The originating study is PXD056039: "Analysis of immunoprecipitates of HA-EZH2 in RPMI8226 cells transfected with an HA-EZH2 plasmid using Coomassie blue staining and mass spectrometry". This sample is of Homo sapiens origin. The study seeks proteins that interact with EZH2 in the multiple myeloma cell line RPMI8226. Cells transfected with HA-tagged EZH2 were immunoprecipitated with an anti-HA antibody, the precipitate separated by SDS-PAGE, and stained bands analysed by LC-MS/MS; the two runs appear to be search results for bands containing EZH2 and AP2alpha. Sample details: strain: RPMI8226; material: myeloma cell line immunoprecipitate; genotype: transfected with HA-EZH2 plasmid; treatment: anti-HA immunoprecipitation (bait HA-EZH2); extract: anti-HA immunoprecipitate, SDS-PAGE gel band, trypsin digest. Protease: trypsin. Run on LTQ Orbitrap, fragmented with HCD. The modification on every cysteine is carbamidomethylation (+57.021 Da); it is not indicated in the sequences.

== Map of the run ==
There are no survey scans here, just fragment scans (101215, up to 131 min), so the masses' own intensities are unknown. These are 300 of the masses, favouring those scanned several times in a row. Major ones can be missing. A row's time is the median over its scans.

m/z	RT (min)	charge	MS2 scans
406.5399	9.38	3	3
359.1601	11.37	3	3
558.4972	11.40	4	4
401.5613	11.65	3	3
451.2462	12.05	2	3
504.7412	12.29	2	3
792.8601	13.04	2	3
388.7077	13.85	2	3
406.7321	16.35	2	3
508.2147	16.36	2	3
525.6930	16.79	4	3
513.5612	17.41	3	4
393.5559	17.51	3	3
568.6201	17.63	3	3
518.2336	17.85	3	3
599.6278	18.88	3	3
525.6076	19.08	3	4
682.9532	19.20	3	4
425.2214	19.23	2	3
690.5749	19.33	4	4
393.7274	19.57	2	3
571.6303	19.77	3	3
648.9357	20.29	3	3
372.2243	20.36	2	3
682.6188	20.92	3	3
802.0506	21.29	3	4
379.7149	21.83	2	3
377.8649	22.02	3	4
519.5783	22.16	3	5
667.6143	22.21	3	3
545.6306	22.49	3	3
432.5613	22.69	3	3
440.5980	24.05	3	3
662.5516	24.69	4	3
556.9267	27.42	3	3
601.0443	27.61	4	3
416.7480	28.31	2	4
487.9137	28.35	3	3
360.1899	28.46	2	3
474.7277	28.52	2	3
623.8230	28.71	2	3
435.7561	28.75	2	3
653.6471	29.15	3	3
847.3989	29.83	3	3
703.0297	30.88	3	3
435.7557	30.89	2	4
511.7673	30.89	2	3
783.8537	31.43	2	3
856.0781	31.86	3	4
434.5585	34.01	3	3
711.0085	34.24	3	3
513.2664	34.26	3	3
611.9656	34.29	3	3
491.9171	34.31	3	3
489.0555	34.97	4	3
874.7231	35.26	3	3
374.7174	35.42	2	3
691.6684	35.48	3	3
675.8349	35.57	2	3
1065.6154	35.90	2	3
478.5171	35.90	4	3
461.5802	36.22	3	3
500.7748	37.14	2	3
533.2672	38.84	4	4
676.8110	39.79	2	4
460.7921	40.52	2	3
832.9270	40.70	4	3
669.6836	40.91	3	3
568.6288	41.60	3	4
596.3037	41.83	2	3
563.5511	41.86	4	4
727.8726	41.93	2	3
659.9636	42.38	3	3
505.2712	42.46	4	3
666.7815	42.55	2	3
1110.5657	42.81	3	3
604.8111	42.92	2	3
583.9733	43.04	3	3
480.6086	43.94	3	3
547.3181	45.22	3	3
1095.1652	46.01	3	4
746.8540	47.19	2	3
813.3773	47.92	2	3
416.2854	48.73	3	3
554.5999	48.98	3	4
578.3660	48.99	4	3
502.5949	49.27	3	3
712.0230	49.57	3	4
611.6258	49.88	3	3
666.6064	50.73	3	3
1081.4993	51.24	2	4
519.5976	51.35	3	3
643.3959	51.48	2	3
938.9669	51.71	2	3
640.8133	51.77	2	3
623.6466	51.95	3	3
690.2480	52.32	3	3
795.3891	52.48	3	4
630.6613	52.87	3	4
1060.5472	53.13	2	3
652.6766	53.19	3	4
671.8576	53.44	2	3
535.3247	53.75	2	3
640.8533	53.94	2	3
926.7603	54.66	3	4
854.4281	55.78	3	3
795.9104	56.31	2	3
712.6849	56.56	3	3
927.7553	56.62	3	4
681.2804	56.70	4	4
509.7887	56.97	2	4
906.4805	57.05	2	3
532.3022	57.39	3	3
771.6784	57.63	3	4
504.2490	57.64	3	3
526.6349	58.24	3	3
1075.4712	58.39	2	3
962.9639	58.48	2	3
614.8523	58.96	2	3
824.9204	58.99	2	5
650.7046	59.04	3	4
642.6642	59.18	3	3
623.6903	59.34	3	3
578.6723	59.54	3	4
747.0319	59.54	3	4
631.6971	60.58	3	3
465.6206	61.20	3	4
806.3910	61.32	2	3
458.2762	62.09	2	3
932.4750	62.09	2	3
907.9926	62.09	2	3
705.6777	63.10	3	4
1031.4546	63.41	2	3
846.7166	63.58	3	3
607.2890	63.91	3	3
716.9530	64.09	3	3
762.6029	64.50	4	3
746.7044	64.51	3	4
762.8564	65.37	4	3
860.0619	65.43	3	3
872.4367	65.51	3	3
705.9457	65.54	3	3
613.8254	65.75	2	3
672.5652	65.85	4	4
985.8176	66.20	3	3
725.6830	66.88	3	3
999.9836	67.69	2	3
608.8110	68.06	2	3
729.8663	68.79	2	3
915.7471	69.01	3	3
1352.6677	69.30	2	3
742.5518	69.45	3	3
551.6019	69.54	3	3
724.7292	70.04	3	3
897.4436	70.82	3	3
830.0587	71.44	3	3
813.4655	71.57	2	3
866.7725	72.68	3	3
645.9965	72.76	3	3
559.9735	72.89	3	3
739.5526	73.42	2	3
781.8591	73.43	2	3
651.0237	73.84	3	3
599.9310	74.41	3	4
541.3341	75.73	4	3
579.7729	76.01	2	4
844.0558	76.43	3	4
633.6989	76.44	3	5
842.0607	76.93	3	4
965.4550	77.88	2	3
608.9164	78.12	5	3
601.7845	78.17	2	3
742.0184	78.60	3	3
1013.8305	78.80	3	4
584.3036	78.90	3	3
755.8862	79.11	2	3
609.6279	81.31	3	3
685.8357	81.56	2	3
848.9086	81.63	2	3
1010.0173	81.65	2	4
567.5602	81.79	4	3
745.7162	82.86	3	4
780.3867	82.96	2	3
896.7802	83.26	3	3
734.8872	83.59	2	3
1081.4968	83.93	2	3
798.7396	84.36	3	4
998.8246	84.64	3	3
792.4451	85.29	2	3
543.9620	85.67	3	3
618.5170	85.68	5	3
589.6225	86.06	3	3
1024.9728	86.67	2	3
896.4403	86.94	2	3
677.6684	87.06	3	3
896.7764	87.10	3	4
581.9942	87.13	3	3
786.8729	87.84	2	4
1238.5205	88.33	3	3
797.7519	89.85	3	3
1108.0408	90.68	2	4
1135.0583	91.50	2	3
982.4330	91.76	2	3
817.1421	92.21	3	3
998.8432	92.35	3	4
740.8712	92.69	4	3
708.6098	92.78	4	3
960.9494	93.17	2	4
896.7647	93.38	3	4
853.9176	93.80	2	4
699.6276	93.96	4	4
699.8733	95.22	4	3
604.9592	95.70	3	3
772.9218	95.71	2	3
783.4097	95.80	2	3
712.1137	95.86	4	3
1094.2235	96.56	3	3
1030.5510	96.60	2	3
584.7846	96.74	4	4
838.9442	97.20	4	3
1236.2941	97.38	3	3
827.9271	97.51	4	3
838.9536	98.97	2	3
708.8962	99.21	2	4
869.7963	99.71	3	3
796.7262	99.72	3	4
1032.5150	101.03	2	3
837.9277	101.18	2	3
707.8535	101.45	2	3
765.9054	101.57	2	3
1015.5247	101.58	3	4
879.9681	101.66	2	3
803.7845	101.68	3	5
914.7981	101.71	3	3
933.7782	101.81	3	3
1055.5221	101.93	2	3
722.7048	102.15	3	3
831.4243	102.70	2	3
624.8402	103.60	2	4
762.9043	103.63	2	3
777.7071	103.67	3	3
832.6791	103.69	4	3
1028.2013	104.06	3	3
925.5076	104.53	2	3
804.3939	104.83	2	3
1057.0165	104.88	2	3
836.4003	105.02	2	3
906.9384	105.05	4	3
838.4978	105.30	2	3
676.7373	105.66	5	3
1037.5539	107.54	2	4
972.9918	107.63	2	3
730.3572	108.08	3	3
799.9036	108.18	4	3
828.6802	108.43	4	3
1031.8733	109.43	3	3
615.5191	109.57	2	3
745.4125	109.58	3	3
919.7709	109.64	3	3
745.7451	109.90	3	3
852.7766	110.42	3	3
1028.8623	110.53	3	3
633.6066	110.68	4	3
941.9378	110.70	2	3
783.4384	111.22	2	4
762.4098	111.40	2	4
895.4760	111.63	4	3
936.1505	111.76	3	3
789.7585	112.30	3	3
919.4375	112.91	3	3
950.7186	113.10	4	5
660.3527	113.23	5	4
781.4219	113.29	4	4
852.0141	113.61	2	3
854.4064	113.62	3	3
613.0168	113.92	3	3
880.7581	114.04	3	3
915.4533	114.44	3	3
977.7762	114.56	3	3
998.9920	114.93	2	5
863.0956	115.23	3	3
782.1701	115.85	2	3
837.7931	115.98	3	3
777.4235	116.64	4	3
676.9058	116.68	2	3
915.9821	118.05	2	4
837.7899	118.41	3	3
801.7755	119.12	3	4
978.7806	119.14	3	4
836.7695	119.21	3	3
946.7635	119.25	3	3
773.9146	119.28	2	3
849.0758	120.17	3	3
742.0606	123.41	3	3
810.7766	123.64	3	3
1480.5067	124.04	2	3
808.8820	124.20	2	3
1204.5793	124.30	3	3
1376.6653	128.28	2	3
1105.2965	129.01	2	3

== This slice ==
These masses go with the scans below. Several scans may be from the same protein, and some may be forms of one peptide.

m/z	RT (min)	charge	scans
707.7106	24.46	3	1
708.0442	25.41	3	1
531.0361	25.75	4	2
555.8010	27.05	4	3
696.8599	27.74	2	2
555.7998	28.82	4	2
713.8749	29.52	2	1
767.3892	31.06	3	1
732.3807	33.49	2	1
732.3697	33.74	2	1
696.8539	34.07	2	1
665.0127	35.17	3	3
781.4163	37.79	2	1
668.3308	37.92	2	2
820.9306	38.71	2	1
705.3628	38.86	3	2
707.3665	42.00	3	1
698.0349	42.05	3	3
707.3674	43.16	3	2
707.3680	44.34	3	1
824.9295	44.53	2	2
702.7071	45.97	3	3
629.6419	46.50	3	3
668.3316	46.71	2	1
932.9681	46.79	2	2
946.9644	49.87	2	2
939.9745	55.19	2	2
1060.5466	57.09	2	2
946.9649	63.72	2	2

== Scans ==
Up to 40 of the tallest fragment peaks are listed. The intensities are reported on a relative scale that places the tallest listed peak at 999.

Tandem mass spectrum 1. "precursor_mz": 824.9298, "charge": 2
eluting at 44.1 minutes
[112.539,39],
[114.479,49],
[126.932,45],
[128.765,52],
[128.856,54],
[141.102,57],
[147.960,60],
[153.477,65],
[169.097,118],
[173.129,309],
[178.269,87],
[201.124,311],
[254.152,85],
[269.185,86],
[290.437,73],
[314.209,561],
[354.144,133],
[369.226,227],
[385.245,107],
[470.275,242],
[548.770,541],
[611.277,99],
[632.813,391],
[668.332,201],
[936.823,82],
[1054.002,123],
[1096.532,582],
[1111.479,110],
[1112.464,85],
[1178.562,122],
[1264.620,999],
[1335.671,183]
Marked peaks: {"y3": 369.226, "y4": 470.275, "y10": 1096.532, "y10++": 548.770, "y12": 1264.620, "y12++": 632.813, "y13": 1335.671, "y13++": 668.332, "b2": 201.124, "b3": 314.209, "b4": 385.245, "a2": 173.129, "int(AP-CO)": 141.102, "int(AP)": 169.097}
Possible peptides: {"SIIAPAPAEDVDTPPR": "90%"}
Protein: Histone-lysine N-methyltransferase EZH2 (EZH2, Q15910)

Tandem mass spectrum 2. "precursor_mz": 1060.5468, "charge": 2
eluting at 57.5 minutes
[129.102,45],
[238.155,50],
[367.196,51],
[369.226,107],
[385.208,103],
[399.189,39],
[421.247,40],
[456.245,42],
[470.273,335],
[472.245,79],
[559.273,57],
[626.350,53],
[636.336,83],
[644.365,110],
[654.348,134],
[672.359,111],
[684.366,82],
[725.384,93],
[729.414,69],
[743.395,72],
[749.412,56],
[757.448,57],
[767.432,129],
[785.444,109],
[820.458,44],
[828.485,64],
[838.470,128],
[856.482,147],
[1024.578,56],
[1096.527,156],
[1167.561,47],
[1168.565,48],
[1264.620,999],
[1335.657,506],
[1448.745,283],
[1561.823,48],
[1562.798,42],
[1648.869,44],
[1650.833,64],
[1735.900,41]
Compared with scan 1, this peptide measures about 471.23 Da heavier. Recurring here: that scan's y3, y4, y10, y12 and y13. Shifted by that mass: that scan's b2 to 672.359 (b6 here), b3 to 785.444 (b7 here), b4 to 856.482 (b8 here).
Marked peaks: {"y3": 369.226, "y4": 470.273, "y6": 684.366, "y10": 1096.527, "y11": 1167.561, "y12": 1264.620, "y13": 1335.657, "y14": 1448.745, "y15": 1561.823, "y16": 1648.869, "y17": 1735.900, "b3": 385.208, "b4": 472.245, "b5": 559.273, "b6": 672.359, "b7": 785.444, "b8": 856.482, "b10": 1024.578, "b16": 1650.833, "b2-H2O": 238.155, "b3-H2O": 367.196, "b6-H2O": 654.348, "b7-H2O": 767.432, "b8-H2O": 838.470, "a6": 644.365, "a7": 757.448, "a8": 828.485, "y11 iso1": 1168.565}
Possible peptides: {"[Formyl]-VKESSIIAPAPAEDVDTPPR": "85%"}
Protein: Histone-lysine N-methyltransferase EZH2 (EZH2, Q15910)

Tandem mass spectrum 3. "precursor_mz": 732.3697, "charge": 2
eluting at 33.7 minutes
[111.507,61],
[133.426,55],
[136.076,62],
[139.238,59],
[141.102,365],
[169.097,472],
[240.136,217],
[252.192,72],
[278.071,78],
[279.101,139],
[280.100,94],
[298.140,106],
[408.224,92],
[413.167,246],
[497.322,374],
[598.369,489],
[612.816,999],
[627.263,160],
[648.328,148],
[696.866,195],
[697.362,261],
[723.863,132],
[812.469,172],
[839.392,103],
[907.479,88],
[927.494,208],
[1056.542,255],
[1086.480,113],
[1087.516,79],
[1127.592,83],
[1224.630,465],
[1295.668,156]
Marked peaks: {"y4": 497.322, "y5": 598.369, "y7": 812.469, "y8": 927.494, "y9": 1056.542, "y10": 1127.592, "y11": 1224.630, "y11++": 612.816, "y12": 1295.668, "y12++": 648.328, "y13++": 696.866, "b2": 169.097, "b3": 240.136, "b5": 408.224, "a2": 141.102, "p-NH3++": 723.863, "int(PAE)": 298.140, "int(PAED)": 413.167, "int(PAEDVD)": 627.263, "y13++ iso1": 697.362}
Possible peptides: {"APAPAEDVDTPPRK": "90%"}
Protein: Histone-lysine N-methyltransferase EZH2 (EZH2, Q15910)

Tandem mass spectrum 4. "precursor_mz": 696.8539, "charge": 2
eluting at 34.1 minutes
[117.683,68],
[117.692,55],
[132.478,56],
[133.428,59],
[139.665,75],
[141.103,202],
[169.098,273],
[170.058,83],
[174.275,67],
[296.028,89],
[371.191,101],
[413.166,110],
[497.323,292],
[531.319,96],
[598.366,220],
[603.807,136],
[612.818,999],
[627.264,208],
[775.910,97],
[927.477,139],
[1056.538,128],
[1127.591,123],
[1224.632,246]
Against scan 3, this peptide measures about 71.03 Da lighter. Recurring here: that scan's y4, y5, y9, y11 and y11++. Moved by the same mass: that scan's b3 to 169.098 (b2 here).
Marked peaks: {"y4": 497.323, "y5": 598.366, "y9": 1056.538, "y11": 1224.632, "y11++": 612.818, "b2": 169.098, "y11-H2O++": 603.807, "a2": 141.103, "int(PAEDVD)": 627.264}
Possible peptides: {"PAPAEDVDTPPRK": "90%"}
Protein: Histone-lysine N-methyltransferase EZH2 (EZH2, Q15910)

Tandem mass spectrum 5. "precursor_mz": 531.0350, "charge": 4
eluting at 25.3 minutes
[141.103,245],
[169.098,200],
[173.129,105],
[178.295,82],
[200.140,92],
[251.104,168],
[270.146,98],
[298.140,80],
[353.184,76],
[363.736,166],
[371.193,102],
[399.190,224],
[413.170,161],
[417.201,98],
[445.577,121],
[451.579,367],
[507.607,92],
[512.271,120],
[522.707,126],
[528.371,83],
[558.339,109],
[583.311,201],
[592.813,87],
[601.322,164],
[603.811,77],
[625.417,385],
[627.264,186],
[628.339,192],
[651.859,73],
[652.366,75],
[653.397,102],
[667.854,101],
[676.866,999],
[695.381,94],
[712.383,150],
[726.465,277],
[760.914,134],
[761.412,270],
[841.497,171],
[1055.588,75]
Marked peaks: {"y5": 625.417, "y6": 726.465, "y6++": 363.736, "y7": 841.497, "y9": 1055.588, "y11++": 628.339, "y12++": 676.866, "y12+++": 451.579, "y13++": 712.383, "y14++": 760.914, "y14+++": 507.607, "b4": 417.201, "b6": 601.322, "y12-H2O++": 667.854, "b4-H2O": 399.190, "b5-H2O": 512.271, "b6-H2O": 583.311, "int(AP-CO)": 141.103, "int(AP)": 169.098, "int(PAE)": 298.140, "int(PAED)": 413.170, "int(PAEDVD)": 627.264}
Possible peptides: {"ESSIIAPAPAEDVDTPPRKK": "99%"}
Protein: Histone-lysine N-methyltransferase EZH2 (EZH2, Q15910)

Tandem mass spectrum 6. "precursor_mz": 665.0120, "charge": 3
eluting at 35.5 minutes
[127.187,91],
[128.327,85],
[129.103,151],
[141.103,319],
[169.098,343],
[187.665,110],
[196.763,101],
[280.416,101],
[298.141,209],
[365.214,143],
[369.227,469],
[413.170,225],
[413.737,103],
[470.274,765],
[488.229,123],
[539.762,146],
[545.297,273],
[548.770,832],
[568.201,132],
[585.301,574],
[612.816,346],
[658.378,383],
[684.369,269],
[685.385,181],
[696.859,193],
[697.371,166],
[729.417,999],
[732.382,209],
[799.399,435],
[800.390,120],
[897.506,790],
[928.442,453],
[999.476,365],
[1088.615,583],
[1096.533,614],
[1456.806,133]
Relative to scan 1, the neutral mass is about 344.17 Da heavier. Shared peaks include that scan's y3, y4, y10 and y10++. Shifted by that mass: scan 1's b2 to 545.297 (b5 here), b3 to 658.378 (b6 here), b4 to 729.417 (b7 here).
Marked peaks: {"y3": 369.227, "y4": 470.274, "y5": 585.301, "y6": 684.369, "y7": 799.399, "y8": 928.442, "y9": 999.476, "y10": 1096.533, "y10++": 548.770, "b5": 545.297, "b6": 658.378, "b7": 729.417, "b7++": 365.214, "b8++": 413.737, "b9": 897.506, "y10-H2O++": 539.762, "int(AP-CO)": 141.103, "int(AP)": 169.098, "int(PAE)": 298.141, "int(PAED)": 413.170}
Possible peptides: {"KESSIIAPAPAEDVDTPPR": "99%"}
Protein: Histone-lysine N-methyltransferase EZH2 (EZH2, Q15910)

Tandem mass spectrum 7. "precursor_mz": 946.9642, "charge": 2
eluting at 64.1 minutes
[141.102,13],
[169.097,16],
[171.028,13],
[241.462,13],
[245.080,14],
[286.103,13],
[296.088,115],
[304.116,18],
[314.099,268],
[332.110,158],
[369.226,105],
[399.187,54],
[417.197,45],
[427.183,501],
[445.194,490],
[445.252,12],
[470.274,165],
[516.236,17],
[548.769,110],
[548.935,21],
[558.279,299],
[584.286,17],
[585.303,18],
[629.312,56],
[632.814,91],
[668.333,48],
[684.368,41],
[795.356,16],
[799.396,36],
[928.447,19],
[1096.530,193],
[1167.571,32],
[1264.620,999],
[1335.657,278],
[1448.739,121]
Compared with scan 2, this peptide measures about 227.17 Da lighter. Recurring here: scan 2's y3, y4, y6, y10, y11, y12, y13 and y14. Shifted by that mass: scan 2's b4 to 245.080 (b2 here), b5 to 332.110 (b3 here), b6 to 445.194 (b4 here), b7 to 558.279 (b5 here), b8 to 629.312 (b6 here).
Marked peaks: {"y3": 369.226, "y4": 470.274, "y5": 585.303, "y6": 684.368, "y7": 799.396, "y8": 928.447, "y10": 1096.530, "y10++": 548.769, "y11": 1167.571, "y11++": 584.286, "y12": 1264.620, "y12++": 632.814, "y13": 1335.657, "y13++": 668.333, "y14": 1448.739, "b2": 245.080, "b3": 332.110, "b4": 445.194, "b5": 558.279, "b6": 629.312, "b3-H2O": 314.099, "b4-H2O": 427.183, "a3": 304.116, "a4": 417.197, "int(AP-CO)": 141.102, "int(AP)": 169.097}
Possible peptides: {"[Formyl]-ESSIIAPAPAEDVDTPPR": "80%", "ES[Formyl]SIIAPAPAEDVDTPPR": "5%"}
Protein: Histone-lysine N-methyltransferase EZH2 (EZH2, Q15910)

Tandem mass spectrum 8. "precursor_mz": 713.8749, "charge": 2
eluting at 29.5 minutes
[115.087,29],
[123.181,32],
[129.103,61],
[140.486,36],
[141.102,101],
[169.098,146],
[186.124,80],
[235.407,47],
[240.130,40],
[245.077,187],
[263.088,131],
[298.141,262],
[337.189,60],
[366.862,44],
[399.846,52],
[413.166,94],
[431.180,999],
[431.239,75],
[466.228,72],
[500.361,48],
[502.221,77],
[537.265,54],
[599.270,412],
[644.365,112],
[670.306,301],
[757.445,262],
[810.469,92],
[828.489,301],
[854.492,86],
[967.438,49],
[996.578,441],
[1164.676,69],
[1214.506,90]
Marked peaks: {"y2": 263.088, "y4": 431.180, "y5": 502.221, "y6": 599.270, "y7": 670.306, "b6": 644.365, "b7": 757.445, "b8": 828.489, "b10": 996.578, "b12": 1164.676, "y2-H2O": 245.077, "y4-H2O": 413.166, "b8-H2O": 810.469, "int(AP-CO)": 141.102, "int(AP)": 169.098, "int(PAE)": 298.141, "int(APAP)": 337.189}
Possible peptides: {"VKESSIIAPAPAED": "90%"}
Protein: Histone-lysine N-methyltransferase EZH2 (EZH2, Q15910)

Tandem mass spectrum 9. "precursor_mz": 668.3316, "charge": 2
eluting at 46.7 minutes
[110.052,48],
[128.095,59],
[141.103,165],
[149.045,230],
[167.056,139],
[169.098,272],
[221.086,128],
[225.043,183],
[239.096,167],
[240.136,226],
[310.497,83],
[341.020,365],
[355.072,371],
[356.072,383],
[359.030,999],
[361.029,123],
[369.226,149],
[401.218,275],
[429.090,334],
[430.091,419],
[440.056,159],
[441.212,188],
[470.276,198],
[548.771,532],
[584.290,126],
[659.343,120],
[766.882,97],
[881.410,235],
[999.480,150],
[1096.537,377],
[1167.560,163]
Relative to scan 3, this peptide measures about 128.08 Da lighter. Recurring here: that scan's b2 and b3. Shifted by that mass, divided by the ion's charge: scan 3's y11 to 1096.537 (y10 here), y11++ to 548.771 (y10++ here), y12++ to 584.290 (y11++ here).
Marked peaks: {"y3": 369.226, "y4": 470.276, "y9": 999.480, "y10": 1096.537, "y10++": 548.771, "y11++": 584.290, "b2": 169.098, "b3": 240.136, "a2": 141.103}
Possible peptides: {"APAPAEDVDTPPR": "90%"}
Protein: Histone-lysine N-methyltransferase EZH2 (EZH2, Q15910)

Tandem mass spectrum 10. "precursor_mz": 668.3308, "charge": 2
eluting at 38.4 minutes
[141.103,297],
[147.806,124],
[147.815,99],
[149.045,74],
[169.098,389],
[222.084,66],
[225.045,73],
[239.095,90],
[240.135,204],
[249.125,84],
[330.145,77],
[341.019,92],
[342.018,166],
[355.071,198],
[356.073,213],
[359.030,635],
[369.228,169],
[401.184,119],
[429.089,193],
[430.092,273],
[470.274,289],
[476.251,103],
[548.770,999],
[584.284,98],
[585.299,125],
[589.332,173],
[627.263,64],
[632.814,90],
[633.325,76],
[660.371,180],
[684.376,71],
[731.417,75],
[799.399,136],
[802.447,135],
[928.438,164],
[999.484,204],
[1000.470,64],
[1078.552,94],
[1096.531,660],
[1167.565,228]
Same precursor as scan 9, but 8 min earlier. The peaks in common include that scan's b2, b3, y3, y4, y9, y10, y10++ and y11++.
Marked peaks: {"y3": 369.228, "y4": 470.274, "y5": 585.299, "y6": 684.376, "y7": 799.399, "y8": 928.438, "y9": 999.484, "y10": 1096.531, "y10++": 548.770, "y11": 1167.565, "y11++": 584.284, "y12++": 632.814, "b2": 169.098, "b3": 240.135, "a2": 141.103, "int(PAEDVD)": 627.263}
Possible peptides: {"APAPAEDVDTPPR": "99%"}
Protein: Histone-lysine N-methyltransferase EZH2 (EZH2, Q15910)

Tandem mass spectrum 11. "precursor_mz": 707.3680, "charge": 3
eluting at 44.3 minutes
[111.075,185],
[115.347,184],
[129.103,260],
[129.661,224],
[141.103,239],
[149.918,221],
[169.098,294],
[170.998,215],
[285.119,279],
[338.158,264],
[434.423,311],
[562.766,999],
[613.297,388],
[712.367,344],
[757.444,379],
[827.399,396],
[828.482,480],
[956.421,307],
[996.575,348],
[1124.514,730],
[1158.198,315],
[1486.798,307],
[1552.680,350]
Marked peaks: {"y5": 613.297, "y6": 712.367, "y7": 827.399, "y8": 956.421, "y10": 1124.514, "y10++": 562.766, "b7": 757.444, "b8": 828.482, "b10": 996.575, "int(AP-CO)": 141.103, "int(AP)": 169.098}
Possible peptides: {"VKESSIIAPAPAEDVDT[Formyl]PPR": "35%"}
Protein: Histone-lysine N-methyltransferase EZH2 (EZH2, Q15910), if the peptide is right

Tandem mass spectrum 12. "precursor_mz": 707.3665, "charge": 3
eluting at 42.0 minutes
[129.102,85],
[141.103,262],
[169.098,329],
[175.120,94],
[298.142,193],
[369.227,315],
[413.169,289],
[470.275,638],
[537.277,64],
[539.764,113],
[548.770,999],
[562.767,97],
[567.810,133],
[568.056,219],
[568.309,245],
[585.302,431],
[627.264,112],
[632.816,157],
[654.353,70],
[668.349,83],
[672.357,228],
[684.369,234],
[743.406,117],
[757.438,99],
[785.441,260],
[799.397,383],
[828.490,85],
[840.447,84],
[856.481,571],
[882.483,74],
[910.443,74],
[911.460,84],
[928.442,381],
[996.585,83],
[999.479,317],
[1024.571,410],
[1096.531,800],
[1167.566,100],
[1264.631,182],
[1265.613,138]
Same neutral mass as scan 2, in a different charge state, but 15 min earlier. Recurring here: scan 2's b8, b10, y3, y4, y6, y10, y11 and y12.
Marked peaks: {"y1": 175.120, "y3": 369.227, "y4": 470.275, "y5": 585.302, "y6": 684.369, "y7": 799.397, "y8": 928.442, "y9": 999.479, "y10": 1096.531, "y10++": 548.770, "y11": 1167.566, "y12": 1264.631, "y12++": 632.816, "b6": 672.357, "b7": 785.441, "b8": 856.481, "b10": 1024.571, "y10-H2O++": 539.764, "b6-H2O": 654.353, "a8": 828.490, "int(AP-CO)": 141.103, "int(AP)": 169.098, "int(PAE)": 298.142, "int(PAED)": 413.169, "int(PAEDVD)": 627.264}
Possible peptides: {"[Formyl]-VKESSIIAPAPAEDVDTPPR": "50%", "VKESS[Formyl]IIAPAPAEDVDTPPR": "15%", "VKES[Formyl]SIIAPAPAEDVDTPPR": "15%"}
Protein: Histone-lysine N-methyltransferase EZH2 (EZH2, Q15910)

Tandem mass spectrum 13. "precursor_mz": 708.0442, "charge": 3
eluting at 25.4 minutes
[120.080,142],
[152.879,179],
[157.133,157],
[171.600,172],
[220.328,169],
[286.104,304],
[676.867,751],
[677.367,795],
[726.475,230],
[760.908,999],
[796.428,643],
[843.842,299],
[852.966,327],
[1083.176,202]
Marked peaks: {"y6": 726.475, "y12++": 676.867, "y14++": 760.908, "y15++": 796.428, "y16++": 852.966, "b3-H2O": 286.104, "y12++ iso1": 677.367}
Possible peptides: {"ESSIIAPAPAEDVDTPPRKK as its M+1 isotope": "90%"}
Protein: Histone-lysine N-methyltransferase EZH2 (EZH2, Q15910)

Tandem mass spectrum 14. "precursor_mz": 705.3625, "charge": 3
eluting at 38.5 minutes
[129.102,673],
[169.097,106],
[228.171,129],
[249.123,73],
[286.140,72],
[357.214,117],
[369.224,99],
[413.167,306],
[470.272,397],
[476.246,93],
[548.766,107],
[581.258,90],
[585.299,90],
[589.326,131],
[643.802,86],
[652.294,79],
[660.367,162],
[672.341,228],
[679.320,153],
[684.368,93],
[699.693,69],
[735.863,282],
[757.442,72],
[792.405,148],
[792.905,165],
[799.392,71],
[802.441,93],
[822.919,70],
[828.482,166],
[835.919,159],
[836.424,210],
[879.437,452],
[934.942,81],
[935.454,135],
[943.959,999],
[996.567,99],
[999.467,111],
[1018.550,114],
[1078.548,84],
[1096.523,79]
Marked peaks: no ion series assigned
Possible peptides: none found

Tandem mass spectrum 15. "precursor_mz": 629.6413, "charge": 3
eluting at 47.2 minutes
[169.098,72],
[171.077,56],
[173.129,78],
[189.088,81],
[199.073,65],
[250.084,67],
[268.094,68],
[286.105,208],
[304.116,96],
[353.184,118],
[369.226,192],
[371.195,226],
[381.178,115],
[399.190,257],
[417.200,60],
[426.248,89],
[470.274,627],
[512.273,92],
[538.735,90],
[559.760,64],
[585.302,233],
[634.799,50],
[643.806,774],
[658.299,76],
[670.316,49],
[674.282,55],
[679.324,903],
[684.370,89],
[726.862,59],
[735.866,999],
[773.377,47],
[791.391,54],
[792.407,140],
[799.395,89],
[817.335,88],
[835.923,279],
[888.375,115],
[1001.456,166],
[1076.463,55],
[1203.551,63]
Relative to scan 6, this peptide measures about 106.11 Da lighter. The peaks in common include that scan's y3, y4, y5, y6 and y7.
Marked peaks: {"y3": 369.226, "y4": 470.274, "y5": 585.302, "y6": 684.370, "y7": 799.395, "y10++": 559.760, "y12++": 643.806, "y13++": 679.324, "y14++": 735.866, "y15++": 792.407, "y16++": 835.923, "b3": 304.116, "b4": 417.200, "b12": 1203.551, "y12-H2O++": 634.799, "y13-H2O++": 670.316, "y14-H2O++": 726.862, "b2-H2O": 199.073, "b3-H2O": 286.105, "b4-H2O": 399.190, "b5-H2O": 512.273, "a2": 189.088, "int(AP)": 169.098}
Possible peptides: {"ESSIIAPAPAEDVDTPPR with a sodium ion in place of a proton (+21.982 Da) (unlocalised)": "90%"}
Protein: Histone-lysine N-methyltransferase EZH2 (EZH2, Q15910)

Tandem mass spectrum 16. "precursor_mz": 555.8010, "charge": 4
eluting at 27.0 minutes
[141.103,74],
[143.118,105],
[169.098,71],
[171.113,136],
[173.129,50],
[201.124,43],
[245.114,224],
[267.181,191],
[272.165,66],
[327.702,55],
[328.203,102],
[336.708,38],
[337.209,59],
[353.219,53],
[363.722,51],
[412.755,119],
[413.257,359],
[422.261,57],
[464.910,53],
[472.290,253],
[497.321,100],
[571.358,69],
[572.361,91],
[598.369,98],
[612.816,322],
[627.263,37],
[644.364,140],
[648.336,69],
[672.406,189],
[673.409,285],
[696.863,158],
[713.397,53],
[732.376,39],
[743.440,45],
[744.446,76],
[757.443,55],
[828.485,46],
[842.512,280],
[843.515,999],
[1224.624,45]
Against scan 3, the neutral mass is about 756.45 Da heavier. Recurring here: that scan's y4, y5, y11, y11++, y12++ and y13++.
Marked peaks: {"y4": 497.321, "y5": 598.369, "y6": 713.397, "y11": 1224.624, "y11++": 612.816, "y12++": 648.336, "y13++": 696.863, "y13+++": 464.910, "y14++": 732.376, "b6": 644.364, "b7": 757.443, "b8": 828.485, "int(IAPA)": 353.219, "int(PAEDVD)": 627.263}
Possible peptides: {"VKESSIIAPAPAEDVDTPPRK": "90%"}
Protein: Histone-lysine N-methyltransferase EZH2 (EZH2, Q15910)

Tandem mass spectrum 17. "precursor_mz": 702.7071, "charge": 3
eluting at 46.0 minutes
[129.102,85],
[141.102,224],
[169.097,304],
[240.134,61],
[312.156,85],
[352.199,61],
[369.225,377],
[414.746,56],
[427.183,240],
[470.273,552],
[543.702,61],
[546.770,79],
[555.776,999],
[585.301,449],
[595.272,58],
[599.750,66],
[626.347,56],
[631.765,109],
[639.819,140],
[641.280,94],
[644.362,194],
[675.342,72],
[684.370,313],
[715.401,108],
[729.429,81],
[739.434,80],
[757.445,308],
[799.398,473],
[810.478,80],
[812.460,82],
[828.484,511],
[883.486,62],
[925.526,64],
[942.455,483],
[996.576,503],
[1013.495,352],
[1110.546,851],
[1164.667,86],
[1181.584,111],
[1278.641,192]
Compared with scan 2, the neutral mass is about 13.98 Da lighter. Recurring here: scan 2's y3, y4 and y6.
Marked peaks: {"y3": 369.225, "y4": 470.273, "y5": 585.301, "y6": 684.370, "y7": 799.398, "y8": 942.455, "y9": 1013.495, "y10": 1110.546, "y10++": 555.776, "y11": 1181.584, "y12": 1278.641, "y12++": 639.819, "y13++": 675.342, "b6": 644.362, "b7": 757.445, "b8": 828.484, "b8++": 414.746, "b10": 996.576, "b12": 1164.667, "y3-NH3": 352.199, "y10-H2O++": 546.770, "b6-H2O": 626.347, "b7-H2O": 739.434, "b8-H2O": 810.478, "int(AP-CO)": 141.102, "int(AP)": 169.097, "int(APA)": 240.134, "int(PAE[Methyl])": 312.156, "int(PAE[Methyl]D)": 427.183, "int(PAPAE[Methyl]D)": 595.272, "int(PAE[Methyl]DVD)": 641.280}
Possible peptides: {"VKESSIIAPAPAE[Methyl]DVDTPPR": "90%"}
Protein: Histone-lysine N-methyltransferase EZH2 (EZH2, Q15910)

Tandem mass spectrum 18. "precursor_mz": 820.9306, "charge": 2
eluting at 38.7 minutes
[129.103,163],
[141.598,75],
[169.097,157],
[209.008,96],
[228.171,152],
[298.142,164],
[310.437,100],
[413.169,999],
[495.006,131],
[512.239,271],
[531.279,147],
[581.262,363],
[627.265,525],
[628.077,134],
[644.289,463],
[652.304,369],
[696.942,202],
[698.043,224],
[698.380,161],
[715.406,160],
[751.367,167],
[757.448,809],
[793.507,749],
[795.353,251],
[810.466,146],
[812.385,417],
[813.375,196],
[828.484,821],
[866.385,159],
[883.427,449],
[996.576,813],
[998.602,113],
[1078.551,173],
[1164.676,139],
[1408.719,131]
Relative to scan 8, the neutral mass is about 214.11 Da heavier. Shared peaks include that scan's b7, b8, b10 and b12.
Marked peaks: {"b2": 228.171, "b5": 531.279, "b7": 757.448, "b8": 828.484, "b10": 996.576, "b12": 1164.676, "y6-H2O": 627.265, "y8-H2O": 795.353, "y9-H2O": 866.385, "b8-H2O": 810.466, "int(AP)": 169.097, "int(PAE)": 298.142, "int(PAED)": 413.169, "int(PAEDV)": 512.239, "int(PAPAED)": 581.262}
Possible peptides: {"VKESSIIAPAPAEDVD": "90%"}
Protein: Histone-lysine N-methyltransferase EZH2 (EZH2, Q15910)

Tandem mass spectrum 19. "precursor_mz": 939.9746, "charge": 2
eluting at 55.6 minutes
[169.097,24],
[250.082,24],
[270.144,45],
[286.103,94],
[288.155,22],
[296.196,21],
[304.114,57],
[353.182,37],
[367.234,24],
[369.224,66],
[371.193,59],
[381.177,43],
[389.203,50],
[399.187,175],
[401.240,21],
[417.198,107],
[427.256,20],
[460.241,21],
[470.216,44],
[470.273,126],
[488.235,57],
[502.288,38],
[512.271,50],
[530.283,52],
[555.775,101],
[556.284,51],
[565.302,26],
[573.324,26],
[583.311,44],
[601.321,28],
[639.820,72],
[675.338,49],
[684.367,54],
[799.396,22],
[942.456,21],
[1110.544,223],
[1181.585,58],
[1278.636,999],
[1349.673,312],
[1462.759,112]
Against scan 17, this peptide measures about 227.16 Da lighter. Shared peaks include that scan's y7, y8, y10, y10++, y11, y12, y12++ and y13++. Shifted by that mass: scan 17's b6 to 417.198 (b4 here), b7 to 530.283 (b5 here), b8 to 601.321 (b6 here).
Marked peaks: {"y3": 369.224, "y4": 470.273, "y6": 684.367, "y7": 799.396, "y8": 942.456, "y10": 1110.544, "y10++": 555.775, "y11": 1181.585, "y12": 1278.636, "y12++": 639.820, "y13": 1349.673, "y13++": 675.338, "y14": 1462.759, "b3": 304.114, "b4": 417.198, "b5": 530.283, "b6": 601.321, "b3-H2O": 286.103, "b4-H2O": 399.187, "b5-H2O": 512.271, "b6-H2O": 583.311, "a4": 389.203, "a5": 502.288, "a6": 573.324, "int(AP)": 169.097, "int(SSI-H2O)": 270.144, "int(SSI)": 288.155, "int(SSII)": 401.240}
Possible peptides: {"ESSIIAPAPAE[Methyl]DVDTPPR": "90%"}
Protein: Histone-lysine N-methyltransferase EZH2 (EZH2, Q15910)

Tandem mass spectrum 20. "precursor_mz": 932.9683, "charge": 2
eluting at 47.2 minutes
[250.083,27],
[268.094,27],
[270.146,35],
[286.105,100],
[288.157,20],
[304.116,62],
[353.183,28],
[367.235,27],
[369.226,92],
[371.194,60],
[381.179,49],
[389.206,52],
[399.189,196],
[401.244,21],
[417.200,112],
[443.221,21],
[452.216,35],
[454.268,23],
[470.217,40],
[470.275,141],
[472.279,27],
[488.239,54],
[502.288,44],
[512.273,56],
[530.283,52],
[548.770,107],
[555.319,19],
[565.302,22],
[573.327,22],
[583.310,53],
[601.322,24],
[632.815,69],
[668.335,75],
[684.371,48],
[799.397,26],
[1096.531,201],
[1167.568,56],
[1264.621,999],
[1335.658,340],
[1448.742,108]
Against scan 19, the neutral mass is about 14.01 Da lighter. Shared peaks include that scan's b3, b4, b5, b6, y3, y4, y6 and y7. Moved by the same mass, divided by the ion's charge: that scan's y10 to 1096.531, y10++ to 548.770, y11 to 1167.568, y12 to 1264.621, y12++ to 632.815.
Marked peaks: {"y3": 369.226, "y4": 470.275, "y6": 684.371, "y7": 799.397, "y10": 1096.531, "y10++": 548.770, "y11": 1167.568, "y12": 1264.621, "y12++": 632.815, "y13": 1335.658, "y13++": 668.335, "y14": 1448.742, "b3": 304.116, "b4": 417.200, "b5": 530.283, "b6": 601.322, "b3-H2O": 286.105, "b4-H2O": 399.189, "b5-H2O": 512.273, "b6-H2O": 583.310, "a4": 389.206, "a5": 502.288, "a6": 573.327, "int(SSI-H2O)": 270.146, "int(SSI)": 288.157, "int(SSII)": 401.244}
Possible peptides: {"ESSIIAPAPAEDVDTPPR": "99%"}
Protein: Histone-lysine N-methyltransferase EZH2 (EZH2, Q15910)

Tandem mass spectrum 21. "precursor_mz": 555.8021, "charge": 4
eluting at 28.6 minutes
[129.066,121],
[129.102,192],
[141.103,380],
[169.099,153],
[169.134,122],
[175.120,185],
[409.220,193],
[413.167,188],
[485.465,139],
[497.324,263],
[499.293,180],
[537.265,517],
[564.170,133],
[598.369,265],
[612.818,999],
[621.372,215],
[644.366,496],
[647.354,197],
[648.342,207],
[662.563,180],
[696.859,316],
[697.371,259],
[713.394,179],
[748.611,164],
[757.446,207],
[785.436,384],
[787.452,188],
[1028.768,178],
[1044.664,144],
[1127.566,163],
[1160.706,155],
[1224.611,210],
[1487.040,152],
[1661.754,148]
The same precursor as scan 16, but 2 min later. Shared peaks include that scan's b7, y4, y5, y6, y11, y11++, y12++ and y13++.
Marked peaks: {"y4": 497.324, "y5": 598.369, "y6": 713.394, "y10": 1127.566, "y11": 1224.611, "y11++": 612.818, "y12++": 648.342, "y13++": 696.859, "b6": 644.366, "b7": 757.446, "b13++": 647.354, "y1-H2O": 129.102, "int(AP-CO)": 141.103, "int(AP)": 169.099, "int(PAED)": 413.167}
Possible peptides: {"VKESSIIAPAPAEDVDTPPRK": "99%"}
Protein: Histone-lysine N-methyltransferase EZH2 (EZH2, Q15910)

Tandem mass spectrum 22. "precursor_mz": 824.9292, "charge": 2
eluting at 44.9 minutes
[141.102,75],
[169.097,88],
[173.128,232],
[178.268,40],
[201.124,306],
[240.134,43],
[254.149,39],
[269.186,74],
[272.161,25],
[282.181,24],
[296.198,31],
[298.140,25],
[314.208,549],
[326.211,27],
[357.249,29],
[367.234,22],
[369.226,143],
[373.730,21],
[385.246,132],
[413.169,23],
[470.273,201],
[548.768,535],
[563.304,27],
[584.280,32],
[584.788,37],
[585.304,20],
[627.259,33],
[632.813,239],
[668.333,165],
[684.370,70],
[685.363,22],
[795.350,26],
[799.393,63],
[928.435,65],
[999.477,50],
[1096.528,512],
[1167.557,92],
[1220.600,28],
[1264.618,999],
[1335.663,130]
The same precursor as scan 1. Shared peaks include that scan's y3, y4, y10, y10++, y12, y12++, y13 and y13++.
Marked peaks: {"y3": 369.226, "y4": 470.273, "y5": 585.304, "y6": 684.370, "y7": 799.393, "y8": 928.435, "y9": 999.477, "y10": 1096.528, "y10++": 548.768, "y11": 1167.557, "y12": 1264.618, "y12++": 632.813, "y13": 1335.663, "y13++": 668.333, "b2": 201.124, "b3": 314.208, "b4": 385.246, "b3-H2O": 296.198, "b4-H2O": 367.234, "a2": 173.128, "a4": 357.249, "int(AP-CO)": 141.102, "int(AP)": 169.097, "int(APA)": 240.134, "int(IAP)": 282.181, "int(PAE)": 298.140, "int(PAED)": 413.169, "int(PAEDVD)": 627.259}
Possible peptides: {"SIIAPAPAEDVDTPPR": "99%"}
Protein: Histone-lysine N-methyltransferase EZH2 (EZH2, Q15910)

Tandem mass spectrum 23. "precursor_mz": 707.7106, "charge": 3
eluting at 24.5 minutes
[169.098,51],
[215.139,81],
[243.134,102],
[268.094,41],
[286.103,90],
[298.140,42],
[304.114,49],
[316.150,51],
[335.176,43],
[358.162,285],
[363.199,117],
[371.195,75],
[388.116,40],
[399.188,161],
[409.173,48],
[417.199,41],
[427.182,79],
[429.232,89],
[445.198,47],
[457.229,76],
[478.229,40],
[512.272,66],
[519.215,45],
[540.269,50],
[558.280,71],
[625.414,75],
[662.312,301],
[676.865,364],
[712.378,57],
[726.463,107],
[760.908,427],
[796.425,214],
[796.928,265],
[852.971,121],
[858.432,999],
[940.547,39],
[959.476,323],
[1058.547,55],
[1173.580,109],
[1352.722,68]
The same neutral mass as scan 5, in a different charge state. Recurring here: that scan's b4, y5, y6, y12++, y13++ and y14++.
Marked peaks: {"y5": 625.414, "y6": 726.463, "y8": 940.547, "y12": 1352.722, "y12++": 676.865, "y13++": 712.378, "y14++": 760.908, "y15++": 796.425, "y16++": 852.971, "b3": 304.114, "b4": 417.199, "b3-H2O": 286.103, "b4-H2O": 399.188, "b5-H2O": 512.272, "int(PAE)": 298.140, "int(VDT)": 316.150, "y15++ iso1": 796.928}
Possible peptides: {"ESSIIAPAPAEDVDTPPRKK": "90%"}
Protein: Histone-lysine N-methyltransferase EZH2 (EZH2, Q15910)

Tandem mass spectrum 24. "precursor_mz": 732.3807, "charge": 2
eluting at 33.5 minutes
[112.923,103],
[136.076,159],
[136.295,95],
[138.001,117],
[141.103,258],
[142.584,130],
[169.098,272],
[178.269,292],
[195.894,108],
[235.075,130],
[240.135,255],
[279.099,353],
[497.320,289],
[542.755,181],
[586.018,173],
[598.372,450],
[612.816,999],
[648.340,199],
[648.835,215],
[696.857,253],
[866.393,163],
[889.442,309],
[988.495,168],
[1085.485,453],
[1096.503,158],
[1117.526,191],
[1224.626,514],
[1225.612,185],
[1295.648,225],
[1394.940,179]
Same precursor as scan 3 and at about the same time. Recurring here: that scan's b3, y4, y5, y11, y11++, y12, y12++ and y13++.
Marked peaks: {"y4": 497.320, "y5": 598.372, "y11": 1224.626, "y11++": 612.816, "y12": 1295.648, "y12++": 648.340, "y13++": 696.857, "b2": 169.098, "b3": 240.135, "b9": 866.393, "a2": 141.103}
Possible peptides: {"APAPAEDVDTPPRK": "80%"}
Protein: Histone-lysine N-methyltransferase EZH2 (EZH2, Q15910), if the peptide is right

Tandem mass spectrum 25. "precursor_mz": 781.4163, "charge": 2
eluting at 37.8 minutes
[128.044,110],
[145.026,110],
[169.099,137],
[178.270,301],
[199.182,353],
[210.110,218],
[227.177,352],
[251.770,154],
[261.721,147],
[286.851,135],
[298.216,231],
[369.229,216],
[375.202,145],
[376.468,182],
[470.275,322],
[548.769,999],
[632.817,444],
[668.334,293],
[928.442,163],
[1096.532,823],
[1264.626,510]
Against scan 22, this peptide measures about 87.03 Da lighter. Recurring here: scan 22's y3, y4, y8, y10, y10++, y12, y12++ and y13++. Shifted by that mass: scan 22's b3 to 227.177 (b2 here), b4 to 298.216 (b3 here).
Marked peaks: {"y3": 369.229, "y4": 470.275, "y8": 928.442, "y10": 1096.532, "y10++": 548.769, "y12": 1264.626, "y12++": 632.817, "y13++": 668.334, "b2": 227.177, "b3": 298.216, "a2": 199.182, "int(AP)": 169.099}
Possible peptides: {"IIAPAPAEDVDTPPR": "90%"}
Protein: Histone-lysine N-methyltransferase EZH2 (EZH2, Q15910)

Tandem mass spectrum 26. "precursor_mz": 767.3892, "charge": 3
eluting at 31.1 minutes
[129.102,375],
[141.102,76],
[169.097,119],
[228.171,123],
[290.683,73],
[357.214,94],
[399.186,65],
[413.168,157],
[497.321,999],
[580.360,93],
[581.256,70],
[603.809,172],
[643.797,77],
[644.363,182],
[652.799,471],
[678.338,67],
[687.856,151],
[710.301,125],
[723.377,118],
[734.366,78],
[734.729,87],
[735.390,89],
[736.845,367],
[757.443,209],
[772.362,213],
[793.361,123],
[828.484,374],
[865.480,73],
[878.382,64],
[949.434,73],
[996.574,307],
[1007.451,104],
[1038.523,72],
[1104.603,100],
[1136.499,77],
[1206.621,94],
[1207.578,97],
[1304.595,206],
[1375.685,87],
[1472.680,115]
Relative to scan 21, the neutral mass is about 79.97 Da heavier. Recurring here: that scan's b6, b7 and y4. Shifted by that mass, divided by the ion's charge: that scan's y5 to 678.338, y6 to 793.361, y11 to 1304.595, y11++ to 652.799, y13++ to 736.845.
Marked peaks: {"y4": 497.321, "y5": 678.338, "y6": 793.361, "y8": 1007.451, "y9": 1136.499, "y11": 1304.595, "y11++": 652.799, "y13": 1472.680, "y13++": 736.845, "y14++": 772.362, "y20+++": 734.366, "b2": 228.171, "b3": 357.214, "b6": 644.363, "b7": 757.443, "b8": 828.484, "b10": 996.574, "y1-H2O": 129.102, "y5-H3PO4": 580.360, "y5-H3PO4++": 290.683, "y9-H3PO4": 1038.523, "y11-H3PO4": 1206.621, "y11-H3PO4++": 603.809, "y11-H2O++": 643.797, "y13-H3PO4++": 687.856, "y14-H3PO4++": 723.377, "p-H3PO4+++": 734.729, "int(AP-CO)": 141.102, "int(AP)": 169.097, "int(PAED)": 413.168, "int(PAPAED)": 581.256}
Possible peptides: {"VKESSIIAPAPAEDVDT[Phospho]PPRK": "99%"}
Protein: Histone-lysine N-methyltransferase EZH2 (EZH2, Q15910)

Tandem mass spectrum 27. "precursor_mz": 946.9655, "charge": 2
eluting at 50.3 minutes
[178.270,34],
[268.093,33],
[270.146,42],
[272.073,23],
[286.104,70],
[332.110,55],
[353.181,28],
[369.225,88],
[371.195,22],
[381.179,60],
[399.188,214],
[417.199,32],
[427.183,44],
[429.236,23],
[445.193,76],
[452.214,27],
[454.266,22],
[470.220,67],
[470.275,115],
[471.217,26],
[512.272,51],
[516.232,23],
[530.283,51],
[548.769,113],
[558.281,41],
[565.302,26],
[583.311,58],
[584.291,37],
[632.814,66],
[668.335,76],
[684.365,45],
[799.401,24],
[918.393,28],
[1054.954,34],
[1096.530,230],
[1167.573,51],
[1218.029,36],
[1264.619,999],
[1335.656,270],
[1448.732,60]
Relative to scan 20, the neutral mass is about 27.99 Da heavier. Shared peaks include that scan's y10, y10++, y11, y12, y12++, y13, y13++ and y14. Moved by the same mass: scan 20's b3 to 332.110, b4 to 445.193, b5 to 558.281.
Marked peaks: {"y3": 369.225, "y4": 470.275, "y6": 684.365, "y7": 799.401, "y10": 1096.530, "y10++": 548.769, "y11": 1167.573, "y11++": 584.291, "y12": 1264.619, "y12++": 632.814, "y13": 1335.656, "y13++": 668.335, "y14": 1448.732, "b3": 332.110, "b4": 445.193, "b5": 558.281, "b4-H2O": 427.183, "a4": 417.199, "a5": 530.283}
Possible peptides: {"[Formyl]-ESSIIAPAPAEDVDTPPR": "50%", "ESS[Formyl]IIAPAPAEDVDTPPR": "20%", "ES[Formyl]SIIAPAPAEDVDTPPR": "20%"}
Protein: Histone-lysine N-methyltransferase EZH2 (EZH2, Q15910)

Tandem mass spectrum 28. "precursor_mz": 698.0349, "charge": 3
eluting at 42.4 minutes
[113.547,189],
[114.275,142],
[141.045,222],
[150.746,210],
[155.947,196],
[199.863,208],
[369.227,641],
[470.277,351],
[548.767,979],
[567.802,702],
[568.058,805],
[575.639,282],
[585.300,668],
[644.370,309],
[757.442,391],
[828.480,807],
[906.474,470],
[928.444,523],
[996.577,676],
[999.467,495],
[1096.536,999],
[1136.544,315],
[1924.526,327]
Against scan 17, the neutral mass is about 14.02 Da lighter. Recurring here: that scan's b6, b7, b8, b10, y3, y4 and y5. Moved by the same mass, divided by the ion's charge: that scan's y8 to 928.444, y9 to 999.467, y10 to 1096.536, y10++ to 548.767.
Marked peaks: {"y3": 369.227, "y4": 470.277, "y5": 585.300, "y8": 928.444, "y9": 999.467, "y10": 1096.536, "y10++": 548.767, "b6": 644.370, "b7": 757.442, "b8": 828.480, "b10": 996.577}
Possible peptides: {"VKESSIIAPAPAEDVDTPPR": "90%"}
Protein: Histone-lysine N-methyltransferase EZH2 (EZH2, Q15910)

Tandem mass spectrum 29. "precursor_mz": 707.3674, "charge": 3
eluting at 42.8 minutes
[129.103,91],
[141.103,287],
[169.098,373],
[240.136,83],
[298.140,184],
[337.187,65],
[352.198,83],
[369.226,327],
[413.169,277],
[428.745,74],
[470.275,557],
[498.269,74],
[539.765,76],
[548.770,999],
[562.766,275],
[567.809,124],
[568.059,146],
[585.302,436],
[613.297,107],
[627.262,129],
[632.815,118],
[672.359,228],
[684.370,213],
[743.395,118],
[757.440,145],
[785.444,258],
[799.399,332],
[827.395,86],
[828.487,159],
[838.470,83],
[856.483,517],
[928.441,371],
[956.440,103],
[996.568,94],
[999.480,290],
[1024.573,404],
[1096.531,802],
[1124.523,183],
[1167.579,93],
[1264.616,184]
Marked peaks: {"y3": 369.226, "y4": 470.275, "y5": 585.302, "y6": 684.370, "y7": 799.399, "y8": 928.441, "y9": 999.480, "y10": 1096.531, "y10++": 548.770, "y11": 1167.579, "y12": 1264.616, "y12++": 632.815, "b6": 672.359, "b7": 785.444, "b8": 856.483, "b8++": 428.745, "b10": 1024.573, "y3-NH3": 352.198, "y10-H2O++": 539.765, "b8-H2O": 838.470, "a8": 828.487, "int(AP-CO)": 141.103, "int(AP)": 169.098, "int(APA)": 240.136, "int(PAE)": 298.140, "int(APAP)": 337.187, "int(PAED)": 413.169, "int(PAEDVD)": 627.262}
Possible peptides: {"[Formyl]-VKESSIIAPAPAEDVDTPPR": "35%", "VKESS[Formyl]IIAPAPAEDVDTPPR": "25%", "VKES[Formyl]SIIAPAPAEDVDTPPR": "25%"}
Protein: Histone-lysine N-methyltransferase EZH2 (EZH2, Q15910)

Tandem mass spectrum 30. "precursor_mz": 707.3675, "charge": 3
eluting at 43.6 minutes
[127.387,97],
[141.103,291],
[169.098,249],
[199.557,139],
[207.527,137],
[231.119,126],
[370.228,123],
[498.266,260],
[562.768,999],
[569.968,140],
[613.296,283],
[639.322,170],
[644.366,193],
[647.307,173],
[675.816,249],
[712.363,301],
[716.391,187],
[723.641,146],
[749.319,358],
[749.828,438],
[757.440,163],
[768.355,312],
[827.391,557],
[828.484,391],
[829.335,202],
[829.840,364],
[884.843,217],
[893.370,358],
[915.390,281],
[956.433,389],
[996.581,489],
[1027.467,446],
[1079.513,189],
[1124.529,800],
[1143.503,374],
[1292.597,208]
Compared with scan 28, the neutral mass is about 28.00 Da heavier. Recurring here: scan 28's b6, b7, b8 and b10. Moved by the same mass: that scan's y4 to 498.266, y5 to 613.296, y8 to 956.433, y9 to 1027.467, y10 to 1124.529.
Marked peaks: {"y4": 498.266, "y5": 613.296, "y6": 712.363, "y7": 827.391, "y8": 956.433, "y9": 1027.467, "y10": 1124.529, "y10++": 562.768, "y12": 1292.597, "b6": 644.366, "b7": 757.440, "b8": 828.484, "b10": 996.581, "b7-H2O++": 370.228, "int(AP-CO)": 141.103, "int(AP)": 169.098}
Possible peptides: {"VKESSIIAPAPAEDVDT[Formyl]PPR": "85%"}
Protein: Histone-lysine N-methyltransferase EZH2 (EZH2, Q15910)

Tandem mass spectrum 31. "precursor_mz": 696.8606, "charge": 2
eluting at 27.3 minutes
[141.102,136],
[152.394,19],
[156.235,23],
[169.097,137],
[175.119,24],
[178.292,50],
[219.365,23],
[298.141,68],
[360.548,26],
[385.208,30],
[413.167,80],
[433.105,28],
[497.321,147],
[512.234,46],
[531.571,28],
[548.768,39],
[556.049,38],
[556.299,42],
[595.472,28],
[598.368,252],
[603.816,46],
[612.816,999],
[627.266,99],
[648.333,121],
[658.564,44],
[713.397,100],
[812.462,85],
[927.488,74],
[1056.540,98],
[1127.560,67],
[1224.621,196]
The same precursor as scan 4, but 7 min earlier. The peaks in common include that scan's b2, y4, y5, y9, y11 and y11++.
Marked peaks: {"y4": 497.321, "y5": 598.368, "y6": 713.397, "y7": 812.462, "y8": 927.488, "y9": 1056.540, "y10": 1127.560, "y11": 1224.621, "y11++": 612.816, "y12++": 648.333, "b2": 169.097, "a2": 141.102, "int(PAE)": 298.141, "int(PAED)": 413.167, "int(PAEDV)": 512.234, "int(PAEDVD)": 627.266}
Possible peptides: {"PAPAEDVDTPPRK": "99%"}
Protein: Histone-lysine N-methyltransferase EZH2 (EZH2, Q15910)

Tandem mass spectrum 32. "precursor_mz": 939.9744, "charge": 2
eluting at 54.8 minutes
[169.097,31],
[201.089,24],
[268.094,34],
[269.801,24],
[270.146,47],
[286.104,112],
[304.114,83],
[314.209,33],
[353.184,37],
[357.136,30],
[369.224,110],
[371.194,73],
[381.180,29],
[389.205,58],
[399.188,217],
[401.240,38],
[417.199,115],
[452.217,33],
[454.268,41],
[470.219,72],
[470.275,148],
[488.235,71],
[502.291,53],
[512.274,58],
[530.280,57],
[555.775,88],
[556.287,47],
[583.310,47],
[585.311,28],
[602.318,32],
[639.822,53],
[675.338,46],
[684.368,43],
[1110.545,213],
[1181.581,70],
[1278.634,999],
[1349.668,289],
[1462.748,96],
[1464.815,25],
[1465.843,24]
Same precursor as scan 19. Shared peaks include scan 19's y10, y10++, y11, y12, y12++, y13, y13++ and y14.
Marked peaks: {"y3": 369.224, "y4": 470.275, "y6": 684.368, "y10": 1110.545, "y10++": 555.775, "y11": 1181.581, "y12": 1278.634, "y12++": 639.822, "y13": 1349.668, "y13++": 675.338, "y14": 1462.748, "b3": 304.114, "b4": 417.199, "b5": 530.280, "b3-H2O": 286.104, "b4-H2O": 399.188, "b5-H2O": 512.274, "b6-H2O": 583.310, "a4": 389.205, "a5": 502.291, "int(AP)": 169.097, "int(SII)": 314.209, "int(SSII)": 401.240}
Possible peptides: {"ESSIIAPAPAE[Methyl]DVDTPPR": "70%", "ESSIIAPAPAED[Methyl]VDTPPR": "15%"}
Protein: Histone-lysine N-methyltransferase EZH2 (EZH2, Q15910)

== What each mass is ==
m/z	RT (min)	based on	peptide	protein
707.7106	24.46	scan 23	ESSIIAPAPAEDVDTPPRKK	EZH2
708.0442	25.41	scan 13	ESSIIAPAPAEDVDTPPRKK as its M+1 isotope	EZH2
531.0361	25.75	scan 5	ESSIIAPAPAEDVDTPPRKK	EZH2
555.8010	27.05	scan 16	VKESSIIAPAPAEDVDTPPRK	EZH2
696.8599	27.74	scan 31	PAPAEDVDTPPRK	EZH2
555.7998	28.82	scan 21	VKESSIIAPAPAEDVDTPPRK	EZH2
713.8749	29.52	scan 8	VKESSIIAPAPAED	EZH2
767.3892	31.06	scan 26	VKESSIIAPAPAEDVDT[Phospho]PPRK	EZH2
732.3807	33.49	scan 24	APAPAEDVDTPPRK (uncertain)	EZH2, if the peptide is right
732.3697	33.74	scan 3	APAPAEDVDTPPRK	EZH2
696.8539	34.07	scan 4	PAPAEDVDTPPRK	EZH2
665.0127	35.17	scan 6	KESSIIAPAPAEDVDTPPR	EZH2
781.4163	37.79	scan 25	IIAPAPAEDVDTPPR	EZH2
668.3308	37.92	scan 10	APAPAEDVDTPPR	EZH2
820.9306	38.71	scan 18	VKESSIIAPAPAEDVD	EZH2
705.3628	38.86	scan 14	unknown	-
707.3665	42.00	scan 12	[Formyl]-VKESSIIAPAPAEDVDTPPR (site uncertain)	EZH2
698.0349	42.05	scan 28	VKESSIIAPAPAEDVDTPPR	EZH2
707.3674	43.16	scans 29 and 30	VKESSIIAPAPAEDVDT[Formyl]PPR	EZH2
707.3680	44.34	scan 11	VKESSIIAPAPAEDVDT[Formyl]PPR (only a guess)	EZH2, if the peptide is right
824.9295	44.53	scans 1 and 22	SIIAPAPAEDVDTPPR	EZH2
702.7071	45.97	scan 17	VKESSIIAPAPAE[Methyl]DVDTPPR	EZH2
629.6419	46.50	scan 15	ESSIIAPAPAEDVDTPPR and a sodium ion in place of a proton (+21.982 Da), position not fixed by the fragments	EZH2
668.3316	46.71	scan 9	APAPAEDVDTPPR	EZH2
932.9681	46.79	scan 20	ESSIIAPAPAEDVDTPPR	EZH2
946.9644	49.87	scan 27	[Formyl]-ESSIIAPAPAEDVDTPPR (site uncertain)	EZH2
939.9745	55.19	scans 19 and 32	ESSIIAPAPAE[Methyl]DVDTPPR	EZH2
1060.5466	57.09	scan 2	[Formyl]-VKESSIIAPAPAEDVDTPPR	EZH2
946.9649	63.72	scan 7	[Formyl]-ESSIIAPAPAEDVDTPPR (site uncertain)	EZH2

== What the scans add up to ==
- Scans 1, 2, 3, 4, 5, 6, 7, 8, 9, 10, 12, 13, 15, 16, 17, 18, 19, 20, 21, 22, 23, 25, 26, 27, 28, 29, 30, 31 and 32: 12 peptides of Histone-lysine N-methyltransferase EZH2 (EZH2, Q15910). These scans cover residues 471-492 of its 746 residues. Scans 11 and 24 may belong here too.